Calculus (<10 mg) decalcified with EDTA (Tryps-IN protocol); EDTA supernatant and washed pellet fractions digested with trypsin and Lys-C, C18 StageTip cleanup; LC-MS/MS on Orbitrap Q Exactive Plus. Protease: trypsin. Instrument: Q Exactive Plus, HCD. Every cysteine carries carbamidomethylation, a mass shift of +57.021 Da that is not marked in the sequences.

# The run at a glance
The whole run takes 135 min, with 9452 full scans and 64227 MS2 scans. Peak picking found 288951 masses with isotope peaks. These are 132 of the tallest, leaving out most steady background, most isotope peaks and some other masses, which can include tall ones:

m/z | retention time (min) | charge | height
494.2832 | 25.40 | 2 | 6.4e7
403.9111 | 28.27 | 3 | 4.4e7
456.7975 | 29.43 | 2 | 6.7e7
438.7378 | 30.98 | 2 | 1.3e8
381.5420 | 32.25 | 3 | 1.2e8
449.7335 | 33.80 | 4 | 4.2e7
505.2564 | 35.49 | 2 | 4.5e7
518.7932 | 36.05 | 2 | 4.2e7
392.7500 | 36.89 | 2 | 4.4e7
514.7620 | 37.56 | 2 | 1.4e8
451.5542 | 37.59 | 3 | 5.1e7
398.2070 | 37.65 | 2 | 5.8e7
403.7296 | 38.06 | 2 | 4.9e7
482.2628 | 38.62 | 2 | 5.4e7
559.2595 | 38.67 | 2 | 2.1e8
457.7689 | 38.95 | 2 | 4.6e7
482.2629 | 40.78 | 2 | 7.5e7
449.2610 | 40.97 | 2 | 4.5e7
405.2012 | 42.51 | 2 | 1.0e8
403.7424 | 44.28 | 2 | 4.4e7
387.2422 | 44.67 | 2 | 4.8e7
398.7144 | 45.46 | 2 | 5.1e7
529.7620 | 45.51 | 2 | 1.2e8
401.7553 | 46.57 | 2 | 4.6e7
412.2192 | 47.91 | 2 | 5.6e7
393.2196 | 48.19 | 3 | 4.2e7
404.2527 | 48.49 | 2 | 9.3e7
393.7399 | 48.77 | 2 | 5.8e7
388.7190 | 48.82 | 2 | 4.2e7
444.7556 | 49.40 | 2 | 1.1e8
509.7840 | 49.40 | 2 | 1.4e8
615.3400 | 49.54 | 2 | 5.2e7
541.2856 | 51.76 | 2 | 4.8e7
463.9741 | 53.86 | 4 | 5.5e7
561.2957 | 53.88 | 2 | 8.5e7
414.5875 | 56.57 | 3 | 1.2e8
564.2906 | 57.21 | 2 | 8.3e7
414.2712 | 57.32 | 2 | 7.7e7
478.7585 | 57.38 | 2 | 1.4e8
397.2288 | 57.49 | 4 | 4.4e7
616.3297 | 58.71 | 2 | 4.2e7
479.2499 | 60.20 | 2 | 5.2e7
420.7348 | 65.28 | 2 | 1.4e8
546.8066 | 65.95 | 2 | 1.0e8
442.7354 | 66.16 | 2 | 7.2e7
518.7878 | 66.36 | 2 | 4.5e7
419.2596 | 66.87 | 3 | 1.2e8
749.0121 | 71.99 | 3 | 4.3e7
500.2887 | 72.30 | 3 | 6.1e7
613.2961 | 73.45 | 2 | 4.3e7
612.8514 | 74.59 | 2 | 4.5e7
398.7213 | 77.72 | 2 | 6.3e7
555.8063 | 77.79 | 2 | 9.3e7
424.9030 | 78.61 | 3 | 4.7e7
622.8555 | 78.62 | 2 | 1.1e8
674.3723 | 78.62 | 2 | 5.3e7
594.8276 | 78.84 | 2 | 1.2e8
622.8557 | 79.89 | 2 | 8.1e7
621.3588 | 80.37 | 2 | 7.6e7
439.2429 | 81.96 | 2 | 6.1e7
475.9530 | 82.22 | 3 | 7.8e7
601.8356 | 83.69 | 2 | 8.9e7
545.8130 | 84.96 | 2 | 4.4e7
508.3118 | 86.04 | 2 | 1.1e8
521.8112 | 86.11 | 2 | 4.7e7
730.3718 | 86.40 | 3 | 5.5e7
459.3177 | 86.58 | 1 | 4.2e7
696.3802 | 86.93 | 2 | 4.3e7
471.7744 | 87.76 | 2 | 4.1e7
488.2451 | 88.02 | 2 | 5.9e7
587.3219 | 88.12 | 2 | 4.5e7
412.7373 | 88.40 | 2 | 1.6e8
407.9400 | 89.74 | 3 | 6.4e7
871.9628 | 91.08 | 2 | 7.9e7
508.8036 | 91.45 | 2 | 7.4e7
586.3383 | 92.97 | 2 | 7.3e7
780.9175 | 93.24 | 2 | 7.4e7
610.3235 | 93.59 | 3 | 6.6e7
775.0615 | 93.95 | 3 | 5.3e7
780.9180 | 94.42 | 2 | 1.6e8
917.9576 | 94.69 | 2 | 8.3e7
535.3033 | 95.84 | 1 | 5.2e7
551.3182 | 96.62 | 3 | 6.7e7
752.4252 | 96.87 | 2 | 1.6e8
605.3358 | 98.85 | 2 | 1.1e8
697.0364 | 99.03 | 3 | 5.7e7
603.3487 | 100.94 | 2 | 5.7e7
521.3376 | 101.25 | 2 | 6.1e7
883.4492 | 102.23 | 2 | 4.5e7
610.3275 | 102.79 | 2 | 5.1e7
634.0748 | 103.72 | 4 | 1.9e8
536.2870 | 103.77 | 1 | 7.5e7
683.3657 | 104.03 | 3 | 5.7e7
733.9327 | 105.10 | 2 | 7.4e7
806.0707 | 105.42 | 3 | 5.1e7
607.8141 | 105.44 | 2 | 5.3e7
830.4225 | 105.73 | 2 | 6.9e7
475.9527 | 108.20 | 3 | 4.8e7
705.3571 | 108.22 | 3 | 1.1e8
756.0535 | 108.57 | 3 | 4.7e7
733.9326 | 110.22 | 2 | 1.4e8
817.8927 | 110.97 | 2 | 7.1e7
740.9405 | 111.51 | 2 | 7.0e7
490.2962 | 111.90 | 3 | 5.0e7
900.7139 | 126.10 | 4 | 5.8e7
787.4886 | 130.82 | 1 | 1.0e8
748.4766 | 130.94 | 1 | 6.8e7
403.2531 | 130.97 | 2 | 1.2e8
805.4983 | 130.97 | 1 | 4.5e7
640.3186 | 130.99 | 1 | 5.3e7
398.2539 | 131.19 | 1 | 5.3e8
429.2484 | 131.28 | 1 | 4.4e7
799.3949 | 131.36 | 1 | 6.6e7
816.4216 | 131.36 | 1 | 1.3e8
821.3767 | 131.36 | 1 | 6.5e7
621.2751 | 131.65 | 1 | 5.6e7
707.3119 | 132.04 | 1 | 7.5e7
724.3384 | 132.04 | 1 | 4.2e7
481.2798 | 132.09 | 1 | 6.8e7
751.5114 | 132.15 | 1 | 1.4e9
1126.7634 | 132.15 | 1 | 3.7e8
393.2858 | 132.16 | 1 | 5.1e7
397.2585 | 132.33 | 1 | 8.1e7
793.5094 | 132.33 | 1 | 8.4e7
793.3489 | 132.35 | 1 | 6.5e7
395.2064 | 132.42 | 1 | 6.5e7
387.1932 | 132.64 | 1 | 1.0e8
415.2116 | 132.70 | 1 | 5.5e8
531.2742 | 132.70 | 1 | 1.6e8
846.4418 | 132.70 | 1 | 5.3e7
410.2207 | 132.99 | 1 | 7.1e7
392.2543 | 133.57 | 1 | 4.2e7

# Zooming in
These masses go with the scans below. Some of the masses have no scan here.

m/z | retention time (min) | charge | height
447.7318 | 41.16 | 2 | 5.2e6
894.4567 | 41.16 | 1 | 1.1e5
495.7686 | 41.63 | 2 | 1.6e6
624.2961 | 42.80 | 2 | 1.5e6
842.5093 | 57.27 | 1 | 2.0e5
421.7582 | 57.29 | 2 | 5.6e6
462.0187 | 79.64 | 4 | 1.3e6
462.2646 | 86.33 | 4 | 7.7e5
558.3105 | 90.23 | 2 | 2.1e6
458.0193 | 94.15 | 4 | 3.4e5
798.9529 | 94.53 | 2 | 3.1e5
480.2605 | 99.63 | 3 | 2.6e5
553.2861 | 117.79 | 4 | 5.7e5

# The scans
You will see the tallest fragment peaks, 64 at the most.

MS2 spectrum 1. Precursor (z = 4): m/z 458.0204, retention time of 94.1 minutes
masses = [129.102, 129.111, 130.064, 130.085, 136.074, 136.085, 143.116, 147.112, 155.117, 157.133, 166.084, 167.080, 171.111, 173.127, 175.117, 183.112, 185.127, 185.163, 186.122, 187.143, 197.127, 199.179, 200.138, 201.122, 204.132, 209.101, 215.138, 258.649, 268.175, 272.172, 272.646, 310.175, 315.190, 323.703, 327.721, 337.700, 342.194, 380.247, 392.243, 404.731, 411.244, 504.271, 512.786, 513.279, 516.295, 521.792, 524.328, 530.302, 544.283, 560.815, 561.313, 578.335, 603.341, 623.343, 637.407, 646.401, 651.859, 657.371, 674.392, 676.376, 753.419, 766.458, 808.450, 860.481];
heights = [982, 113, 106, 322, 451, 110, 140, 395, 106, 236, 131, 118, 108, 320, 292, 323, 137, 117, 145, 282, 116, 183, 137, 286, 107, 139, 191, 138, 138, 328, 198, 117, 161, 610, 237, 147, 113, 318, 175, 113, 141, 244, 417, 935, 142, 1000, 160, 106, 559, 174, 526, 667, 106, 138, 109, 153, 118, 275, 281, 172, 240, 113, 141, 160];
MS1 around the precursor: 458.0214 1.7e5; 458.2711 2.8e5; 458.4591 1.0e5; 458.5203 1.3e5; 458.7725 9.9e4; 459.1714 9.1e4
What it could be:
#1 KRFEILQMELLRPR, near certain, 99%
Peak annotations: 175.117 y1, 268.175 b2-NH3, 272.172 y2, 272.646 b4-NH3 2+, 327.721 y5 2+, 337.700 b5 2+, 392.243 y6 2+, 411.244 y3-NH3, 512.786 y8-H2O 2+, 513.279 y8-NH3 2+, 521.792 y8 2+, 524.328 y4-NH3, 544.283 b4-NH3, 561.313 b4, 578.335 y9 2+, 637.407 y5-NH3, 646.401 a5, 657.371 b5-NH3, 674.392 b5, 766.458 y6-NH3

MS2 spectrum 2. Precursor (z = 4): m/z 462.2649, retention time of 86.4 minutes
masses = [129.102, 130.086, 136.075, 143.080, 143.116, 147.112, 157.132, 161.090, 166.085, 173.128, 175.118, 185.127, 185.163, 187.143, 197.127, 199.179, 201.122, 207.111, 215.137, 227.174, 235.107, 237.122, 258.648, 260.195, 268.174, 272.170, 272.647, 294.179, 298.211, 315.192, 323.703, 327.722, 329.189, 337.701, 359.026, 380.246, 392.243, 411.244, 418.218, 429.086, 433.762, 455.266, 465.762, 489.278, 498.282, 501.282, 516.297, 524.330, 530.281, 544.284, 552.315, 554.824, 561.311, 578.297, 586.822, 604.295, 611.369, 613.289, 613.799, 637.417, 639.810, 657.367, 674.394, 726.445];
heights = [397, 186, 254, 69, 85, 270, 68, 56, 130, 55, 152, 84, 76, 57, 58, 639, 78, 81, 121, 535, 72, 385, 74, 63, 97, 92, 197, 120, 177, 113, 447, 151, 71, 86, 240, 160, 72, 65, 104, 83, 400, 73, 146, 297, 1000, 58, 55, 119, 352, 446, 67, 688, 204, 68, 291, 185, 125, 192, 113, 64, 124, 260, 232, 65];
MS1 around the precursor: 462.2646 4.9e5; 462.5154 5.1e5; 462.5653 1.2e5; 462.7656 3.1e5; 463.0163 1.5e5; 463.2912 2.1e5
Against scan 1, the neutral mass is about 16.98 Da heavier. Shared peaks include that scan's b4, b5, b5 2+, y1, y2, y5 2+ and y6 2+. Shifted by that mass, divided by the ion's charge: that scan's y8 2+ to 530.281, y9 2+ to 586.822.
What it could be:
#1 KRFEILQ[Deamidated]M[Oxidation]ELLRPR, near certain, 99%
Peak annotations: 175.118 y1, 268.174 b2-NH3, 272.170 y2, 272.647 b4-NH3 2+, 327.722 y5 2+, 329.189 b5-NH3 2+, 337.701 b5 2+, 392.243 y6 2+, 411.244 y3-NH3, 433.762 y7-CH4SO 2+, 465.762 y7 2+, 498.282 y8-CH4SO 2+, 524.330 y4-NH3, 530.281 y8 2+, 544.284 b4-NH3, 554.824 y9-CH4SO 2+, 561.311 b4, 586.822 y9 2+, 637.417 y5-NH3, 657.367 b5-NH3, 674.394 b5

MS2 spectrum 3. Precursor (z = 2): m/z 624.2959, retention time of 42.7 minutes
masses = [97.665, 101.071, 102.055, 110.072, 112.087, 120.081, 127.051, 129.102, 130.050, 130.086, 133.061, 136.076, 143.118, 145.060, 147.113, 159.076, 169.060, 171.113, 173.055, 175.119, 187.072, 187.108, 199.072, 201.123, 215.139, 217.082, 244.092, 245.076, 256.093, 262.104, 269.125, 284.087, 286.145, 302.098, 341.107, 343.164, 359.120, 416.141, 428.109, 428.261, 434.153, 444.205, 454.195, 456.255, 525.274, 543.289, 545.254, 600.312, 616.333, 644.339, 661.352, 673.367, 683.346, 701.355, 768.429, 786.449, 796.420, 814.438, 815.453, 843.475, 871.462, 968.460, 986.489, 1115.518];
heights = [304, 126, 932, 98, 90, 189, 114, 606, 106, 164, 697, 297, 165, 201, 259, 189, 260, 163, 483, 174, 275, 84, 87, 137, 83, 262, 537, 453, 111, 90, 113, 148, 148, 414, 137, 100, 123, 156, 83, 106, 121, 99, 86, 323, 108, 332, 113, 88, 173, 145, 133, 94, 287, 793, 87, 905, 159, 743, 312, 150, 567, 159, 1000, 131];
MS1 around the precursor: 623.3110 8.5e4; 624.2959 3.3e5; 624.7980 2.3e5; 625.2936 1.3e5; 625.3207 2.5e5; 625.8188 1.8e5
What it could be:
#1 ERGLSTGLGDEGG, near certain, 99%
Peak annotations: 102.055 a1, 112.087 R-NH3 immonium, 133.061 y2, 143.118 int GL-CO, 145.060 int GD-CO, 159.076 int TG, 169.060 int EG-H2O, 171.113 int GL, 173.055 int GD, 187.072 int EG, 201.123 int LS, 217.082 int DE-CO, 244.092 y3-H2O, 245.076 int DE, 262.104 y3, 269.125 b2-NH3, 284.087 int GDE-H2O, 286.145 b2, 302.098 int GDE, 359.120 y4-H2O, 416.141 y5-H2O, 428.261 a4, 434.153 y5, 456.255 b4, 525.274 b5-H2O, 543.289 b5, 644.339 b6, 683.346 b7-H2O, 701.355 b7, 786.449 a8, 796.420 b8-H2O, 814.438 b8, 871.462 b9, 986.489 b10, 1115.518 b11

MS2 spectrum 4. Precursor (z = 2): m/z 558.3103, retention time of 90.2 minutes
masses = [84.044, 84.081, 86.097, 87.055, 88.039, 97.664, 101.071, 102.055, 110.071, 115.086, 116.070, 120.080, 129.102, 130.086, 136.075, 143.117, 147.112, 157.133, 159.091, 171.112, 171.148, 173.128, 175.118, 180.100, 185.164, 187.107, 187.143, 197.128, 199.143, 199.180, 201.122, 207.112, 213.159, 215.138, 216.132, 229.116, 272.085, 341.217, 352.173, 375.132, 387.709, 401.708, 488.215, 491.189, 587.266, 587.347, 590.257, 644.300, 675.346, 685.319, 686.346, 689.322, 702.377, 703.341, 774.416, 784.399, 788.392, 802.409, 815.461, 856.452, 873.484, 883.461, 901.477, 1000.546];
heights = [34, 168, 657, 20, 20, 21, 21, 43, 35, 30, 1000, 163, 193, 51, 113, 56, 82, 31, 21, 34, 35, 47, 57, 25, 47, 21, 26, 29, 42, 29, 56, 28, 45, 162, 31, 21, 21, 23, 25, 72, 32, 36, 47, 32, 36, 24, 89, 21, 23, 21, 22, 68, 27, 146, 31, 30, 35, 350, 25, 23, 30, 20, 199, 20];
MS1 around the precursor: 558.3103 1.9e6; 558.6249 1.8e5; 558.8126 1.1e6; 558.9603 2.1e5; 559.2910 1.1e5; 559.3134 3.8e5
What it could be:
#1 SKCDVLVVVP, near certain, 99%
Peak annotations: 84.081 K-NH3 immonium, 86.097 L/I immonium, 88.039 D immonium, 116.070 y1, 171.148 int VV-CO, 185.164 int VL-CO, 197.128 y2-H2O, 199.143 int VV, 213.159 int VL, 215.138 y2, 216.132 b2, 352.173 b6 2+, 375.132 int CDV, 401.708 b7 2+, 488.215 int CDVL, 491.189 b4, 590.257 b5, 675.346 a6, 703.341 b6, 774.416 a7, 784.399 b7-H2O, 802.409 b7, 873.484 a8, 883.461 b8-H2O, 901.477 b8, 1000.546 b9

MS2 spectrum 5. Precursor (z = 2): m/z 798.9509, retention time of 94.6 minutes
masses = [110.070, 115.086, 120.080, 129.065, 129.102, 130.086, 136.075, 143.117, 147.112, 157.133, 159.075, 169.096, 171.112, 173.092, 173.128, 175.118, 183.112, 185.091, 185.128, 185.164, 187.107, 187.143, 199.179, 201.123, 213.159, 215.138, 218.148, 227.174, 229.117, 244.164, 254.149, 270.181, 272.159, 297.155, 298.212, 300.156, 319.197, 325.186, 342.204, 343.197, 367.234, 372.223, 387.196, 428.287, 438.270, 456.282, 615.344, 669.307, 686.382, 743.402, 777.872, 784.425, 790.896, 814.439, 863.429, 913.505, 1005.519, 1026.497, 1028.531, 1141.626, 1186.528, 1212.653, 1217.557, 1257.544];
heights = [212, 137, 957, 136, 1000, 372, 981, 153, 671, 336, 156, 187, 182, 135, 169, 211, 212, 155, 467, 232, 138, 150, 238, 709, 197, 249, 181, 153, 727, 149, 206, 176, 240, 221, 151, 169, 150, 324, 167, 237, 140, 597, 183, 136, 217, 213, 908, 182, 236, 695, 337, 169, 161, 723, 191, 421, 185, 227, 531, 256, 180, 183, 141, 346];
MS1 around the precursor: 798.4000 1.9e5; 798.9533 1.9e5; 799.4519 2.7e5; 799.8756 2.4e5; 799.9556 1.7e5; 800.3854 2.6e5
What it could be:
#1 LALSALDVAGAPAQTAK, near certain, 99%
Peak annotations: 129.102 y1-H2O, 130.086 y1-NH3, 147.112 y1, 157.133 a2, 185.128 b2, 201.123 y2-NH3, 218.148 y2, 254.149 int ALS-H2O, 272.159 int ALS, 297.155 int PAQ, 298.212 b3, 300.156 int ALD, 319.197 y3, 343.197 int ALSA, 367.234 b4-H2O, 428.287 a5, 438.270 b5-H2O, 456.282 b5, 615.344 y6, 686.382 y7, 743.402 y8, 814.439 y9, 913.505 y10, 1028.531 y11, 1141.626 y12, 1212.653 y13

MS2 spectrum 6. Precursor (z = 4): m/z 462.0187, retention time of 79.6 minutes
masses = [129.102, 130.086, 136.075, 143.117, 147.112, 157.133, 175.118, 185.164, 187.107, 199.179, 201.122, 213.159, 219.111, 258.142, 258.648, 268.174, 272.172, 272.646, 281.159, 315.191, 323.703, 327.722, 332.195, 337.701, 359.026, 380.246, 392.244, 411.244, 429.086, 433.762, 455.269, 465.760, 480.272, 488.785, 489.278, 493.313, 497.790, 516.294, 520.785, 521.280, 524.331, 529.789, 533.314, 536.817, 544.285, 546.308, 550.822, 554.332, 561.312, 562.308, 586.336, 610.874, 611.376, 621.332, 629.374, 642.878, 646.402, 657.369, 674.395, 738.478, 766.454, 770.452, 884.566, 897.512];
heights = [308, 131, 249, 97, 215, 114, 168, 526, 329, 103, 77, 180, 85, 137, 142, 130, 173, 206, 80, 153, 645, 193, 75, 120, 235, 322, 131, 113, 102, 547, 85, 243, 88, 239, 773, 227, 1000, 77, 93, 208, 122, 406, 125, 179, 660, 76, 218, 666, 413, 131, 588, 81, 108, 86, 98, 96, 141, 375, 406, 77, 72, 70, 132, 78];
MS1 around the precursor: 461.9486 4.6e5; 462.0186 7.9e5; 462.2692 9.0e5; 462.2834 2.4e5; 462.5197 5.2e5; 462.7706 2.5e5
Compared with scan 2, the neutral mass is about 0.98 Da lighter. The peaks in common include that scan's b4, b5, b5 2+, y1, y2, y5 2+, y6 2+ and y7 2+. Shifted by that mass, divided by the ion's charge: scan 2's y8 2+ to 529.789, y9 2+ to 586.336.
What it could be:
#1 KRFEILQM[Oxidation]ELLRPR, near certain, 99%
Peak annotations: 175.118 y1, 268.174 b2-NH3, 272.172 y2, 272.646 b4-NH3 2+, 281.159 b4 2+, 327.722 y5 2+, 337.701 b5 2+, 392.244 y6 2+, 411.244 y3-NH3, 433.762 y7-CH4SO 2+, 465.760 y7 2+, 497.790 y8-CH4SO 2+, 520.785 y8-H2O 2+, 521.280 y8-NH3 2+, 524.331 y4-NH3, 529.789 y8 2+, 533.314 a4, 544.285 b4-NH3, 554.332 y9-CH4SO 2+, 561.312 b4, 586.336 y9 2+, 610.874 y10-CH4SO 2+, 611.376 y10-CH4SO 2+ M+1, 642.878 y10 2+, 646.402 a5, 657.369 b5-NH3, 674.395 b5, 766.454 y6-NH3, 770.452 b6-NH3

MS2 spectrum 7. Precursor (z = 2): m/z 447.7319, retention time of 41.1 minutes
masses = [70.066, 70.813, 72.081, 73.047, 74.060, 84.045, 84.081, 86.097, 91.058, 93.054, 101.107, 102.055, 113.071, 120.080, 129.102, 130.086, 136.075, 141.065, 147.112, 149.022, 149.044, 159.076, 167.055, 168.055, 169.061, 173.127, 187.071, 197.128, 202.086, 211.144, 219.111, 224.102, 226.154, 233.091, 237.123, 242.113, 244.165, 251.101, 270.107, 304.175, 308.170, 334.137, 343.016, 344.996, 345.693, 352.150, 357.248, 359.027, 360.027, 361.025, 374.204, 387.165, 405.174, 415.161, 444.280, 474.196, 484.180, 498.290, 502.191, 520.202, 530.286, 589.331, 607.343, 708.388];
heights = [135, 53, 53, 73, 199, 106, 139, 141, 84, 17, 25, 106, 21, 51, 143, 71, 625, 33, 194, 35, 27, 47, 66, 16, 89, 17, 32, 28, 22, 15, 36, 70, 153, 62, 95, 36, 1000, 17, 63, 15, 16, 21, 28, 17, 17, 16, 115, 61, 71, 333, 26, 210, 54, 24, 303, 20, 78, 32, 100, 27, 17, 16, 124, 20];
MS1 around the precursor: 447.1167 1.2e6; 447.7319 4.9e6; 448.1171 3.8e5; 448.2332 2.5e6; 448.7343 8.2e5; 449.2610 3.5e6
What it could be:
#1 EGTYSLPK, very likely, 95%
Peak annotations: 70.066 P immonium, 74.060 T immonium, 84.045 E-H2O immonium, 84.081 K-NH3 immonium, 86.097 L/I immonium, 101.107 K immonium, 102.055 a1, 129.102 y1-H2O, 130.086 y1-NH3, 136.075 Y immonium, 147.112 y1, 159.076 a2, 169.061 b2-H2O, 187.071 b2, 211.144 int LP, 226.154 y2-H2O, 233.091 int YS-H2O, 244.165 y2, 251.101 int YS, 270.107 b3-H2O, 304.175 y5 2+, 334.137 int TYS-H2O, 345.693 y6-H2O 2+, 352.150 int TYS, 357.248 y3, 374.204 y7-H2O 2+, 444.280 y4, 520.202 b5-H2O, 589.331 y5-H2O, 607.343 y5, 708.388 y6

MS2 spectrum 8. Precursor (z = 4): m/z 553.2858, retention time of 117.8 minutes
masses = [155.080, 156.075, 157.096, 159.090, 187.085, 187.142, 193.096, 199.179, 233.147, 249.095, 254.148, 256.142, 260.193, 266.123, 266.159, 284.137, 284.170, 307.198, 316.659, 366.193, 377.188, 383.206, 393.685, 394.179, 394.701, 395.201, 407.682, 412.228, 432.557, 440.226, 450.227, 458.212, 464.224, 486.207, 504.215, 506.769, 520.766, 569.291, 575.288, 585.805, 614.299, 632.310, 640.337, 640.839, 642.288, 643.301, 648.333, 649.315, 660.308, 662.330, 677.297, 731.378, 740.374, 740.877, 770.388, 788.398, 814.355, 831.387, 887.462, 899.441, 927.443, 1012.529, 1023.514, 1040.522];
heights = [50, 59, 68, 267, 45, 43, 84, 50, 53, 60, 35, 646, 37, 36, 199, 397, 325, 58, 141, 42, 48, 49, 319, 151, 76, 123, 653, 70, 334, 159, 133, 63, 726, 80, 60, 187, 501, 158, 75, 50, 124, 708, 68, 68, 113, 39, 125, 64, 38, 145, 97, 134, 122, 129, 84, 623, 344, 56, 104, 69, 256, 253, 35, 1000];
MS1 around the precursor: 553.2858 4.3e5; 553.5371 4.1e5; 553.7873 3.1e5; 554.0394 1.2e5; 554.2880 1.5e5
What it could be:
#1 EN[Ammonia-loss]RFFHLIPWVGVGYQHK, likely, 70%
Peak annotations: 157.096 int VG, 159.090 W immonium, 256.142 int PW-CO, 266.123 int QH, 266.159 y2-H2O, 284.137 int PW, 284.170 y2, 316.659 y5 2+, 366.193 y6 2+, 383.206 int PWV, 394.701 y7 2+, 395.201 y3-NH3, 407.682 b6 2+, 412.228 y3, 440.226 int PWVG, 464.224 b7 2+, 486.207 int GYQH, 520.766 b8 2+, 569.291 b9 2+, 575.288 y4, 585.805 y10 2+, 632.310 y5, 662.330 b10 2+, 677.297 b5, 731.378 y6, 740.374 b12 2+, 740.877 b12 2+ M+1, 788.398 y7, 814.355 b6, 887.462 y8, 899.441 a7, 927.443 b7, 1012.529 a8, 1040.522 b8

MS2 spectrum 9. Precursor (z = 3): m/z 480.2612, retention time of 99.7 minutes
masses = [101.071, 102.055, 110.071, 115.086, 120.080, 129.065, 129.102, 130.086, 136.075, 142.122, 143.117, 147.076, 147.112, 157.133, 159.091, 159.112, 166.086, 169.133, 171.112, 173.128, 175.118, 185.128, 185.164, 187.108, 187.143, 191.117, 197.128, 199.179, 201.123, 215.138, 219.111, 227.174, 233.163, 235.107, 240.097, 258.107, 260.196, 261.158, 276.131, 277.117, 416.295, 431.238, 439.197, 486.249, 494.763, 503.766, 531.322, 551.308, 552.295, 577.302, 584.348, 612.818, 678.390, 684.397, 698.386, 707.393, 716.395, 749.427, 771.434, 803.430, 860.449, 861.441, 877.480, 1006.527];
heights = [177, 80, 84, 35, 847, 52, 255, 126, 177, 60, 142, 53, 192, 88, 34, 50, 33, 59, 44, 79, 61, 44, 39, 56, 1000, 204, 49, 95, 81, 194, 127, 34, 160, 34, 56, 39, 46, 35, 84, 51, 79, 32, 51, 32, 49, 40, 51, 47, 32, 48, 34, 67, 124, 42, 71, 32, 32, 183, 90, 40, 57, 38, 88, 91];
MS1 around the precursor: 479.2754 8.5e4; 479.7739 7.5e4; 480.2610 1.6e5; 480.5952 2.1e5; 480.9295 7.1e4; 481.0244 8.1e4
What it could be:
#1 TLAFEQAFDRLK, near certain, 99%
Peak annotations: 101.071 Q immonium, 102.055 E immonium, 120.080 F immonium, 129.102 y1-H2O, 130.086 y1-NH3, 147.112 y1, 157.133 int LA-CO, 185.128 int LA, 187.143 a2, 191.117 int AF-CO, 197.128 b2-H2O, 215.138 b2, 219.111 int AF, 240.097 int EQ-H2O, 258.107 int EQ, 260.196 y2, 277.117 int FE, 416.295 y3, 494.763 y8-H2O 2+, 503.766 y8 2+, 531.322 y4, 577.302 y9 2+, 612.818 y10 2+, 678.390 y5, 749.427 y6, 877.480 y7, 1006.527 y8

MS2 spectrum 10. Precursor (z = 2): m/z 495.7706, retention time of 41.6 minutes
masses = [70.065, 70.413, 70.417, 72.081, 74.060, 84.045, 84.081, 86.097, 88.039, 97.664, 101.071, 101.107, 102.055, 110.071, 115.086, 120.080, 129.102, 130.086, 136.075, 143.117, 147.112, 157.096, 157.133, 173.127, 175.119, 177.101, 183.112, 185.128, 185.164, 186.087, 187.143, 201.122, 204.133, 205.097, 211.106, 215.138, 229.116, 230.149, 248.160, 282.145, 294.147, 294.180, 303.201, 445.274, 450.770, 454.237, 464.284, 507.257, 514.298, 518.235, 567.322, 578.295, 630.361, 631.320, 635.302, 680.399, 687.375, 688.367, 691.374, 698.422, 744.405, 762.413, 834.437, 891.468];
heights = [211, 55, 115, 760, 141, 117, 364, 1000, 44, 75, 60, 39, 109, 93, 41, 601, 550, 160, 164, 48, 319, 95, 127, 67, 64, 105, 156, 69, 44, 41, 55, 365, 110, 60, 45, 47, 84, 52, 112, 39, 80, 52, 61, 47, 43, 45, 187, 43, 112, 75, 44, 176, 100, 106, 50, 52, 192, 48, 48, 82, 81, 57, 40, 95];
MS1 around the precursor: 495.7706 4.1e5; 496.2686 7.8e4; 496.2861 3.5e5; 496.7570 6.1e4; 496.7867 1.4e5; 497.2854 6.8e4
What it could be:
#1 EVAIANVM[Oxidation]K, very likely, 90%
Peak annotations: 72.081 V immonium, 84.045 E-H2O immonium, 84.081 K-NH3 immonium, 86.097 L/I immonium, 101.107 K immonium, 102.055 a1, 129.102 y1-H2O, 130.086 y1-NH3, 147.112 y1, 201.122 a2, 211.106 b2-H2O, 229.116 b2, 230.149 y2-CH4SO, 282.145 b3-H2O, 294.147 y2, 507.257 y4, 514.298 y5-CH4SO, 578.295 y5, 691.374 y6, 762.413 y7

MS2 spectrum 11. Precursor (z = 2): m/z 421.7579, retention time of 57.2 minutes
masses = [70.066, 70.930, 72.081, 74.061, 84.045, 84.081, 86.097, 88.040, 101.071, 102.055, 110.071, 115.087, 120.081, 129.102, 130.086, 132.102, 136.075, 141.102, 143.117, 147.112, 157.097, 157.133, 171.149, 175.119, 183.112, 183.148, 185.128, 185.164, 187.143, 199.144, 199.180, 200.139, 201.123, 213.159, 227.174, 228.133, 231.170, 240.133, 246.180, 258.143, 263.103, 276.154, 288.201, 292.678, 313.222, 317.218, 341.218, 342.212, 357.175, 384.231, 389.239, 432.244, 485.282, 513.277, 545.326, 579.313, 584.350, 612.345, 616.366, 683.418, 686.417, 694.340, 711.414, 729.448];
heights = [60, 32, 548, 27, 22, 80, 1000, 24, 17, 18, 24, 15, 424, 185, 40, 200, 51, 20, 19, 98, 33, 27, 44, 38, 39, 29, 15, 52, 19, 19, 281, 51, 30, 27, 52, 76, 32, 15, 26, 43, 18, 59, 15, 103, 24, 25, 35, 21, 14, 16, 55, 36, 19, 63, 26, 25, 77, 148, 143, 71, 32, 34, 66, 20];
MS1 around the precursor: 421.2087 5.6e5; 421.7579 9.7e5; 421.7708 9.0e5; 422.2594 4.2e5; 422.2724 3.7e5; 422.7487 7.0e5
What it could be:
#1 GVAREVVL, very likely, 95%
Peak annotations: 72.081 V immonium, 84.045 E-H2O immonium, 86.097 L/I immonium, 102.055 E immonium, 129.102 a2, 132.102 y1, 157.097 b2, 171.149 int VV-CO, 199.144 int VV, 200.139 a3, 213.159 y2-H2O, 228.133 b3, 231.170 y2, 384.231 b4, 485.282 a5, 513.277 b5, 584.350 a6, 612.345 b6, 683.418 a7, 686.417 y6, 711.414 b7

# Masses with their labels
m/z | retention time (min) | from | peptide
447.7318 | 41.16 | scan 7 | EGTYSLPK
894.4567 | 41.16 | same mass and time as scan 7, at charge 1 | EGTYSLPK
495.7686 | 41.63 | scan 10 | EVAIANVM[Oxidation]K
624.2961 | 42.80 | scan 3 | ERGLSTGLGDEGG
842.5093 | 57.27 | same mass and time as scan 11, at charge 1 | GVAREVVL
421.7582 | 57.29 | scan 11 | GVAREVVL
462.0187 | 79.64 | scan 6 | KRFEILQM[Oxidation]ELLRPR
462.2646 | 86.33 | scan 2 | KRFEILQ[Deamidated]M[Oxidation]ELLRPR
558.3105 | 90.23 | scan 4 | SKCDVLVVVP
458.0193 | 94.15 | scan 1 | KRFEILQMELLRPR
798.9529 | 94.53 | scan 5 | LALSALDVAGAPAQTAK
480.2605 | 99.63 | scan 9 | TLAFEQAFDRLK
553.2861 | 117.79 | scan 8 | EN[Ammonia-loss]RFFHLIPWVGVGYQHK (uncertain)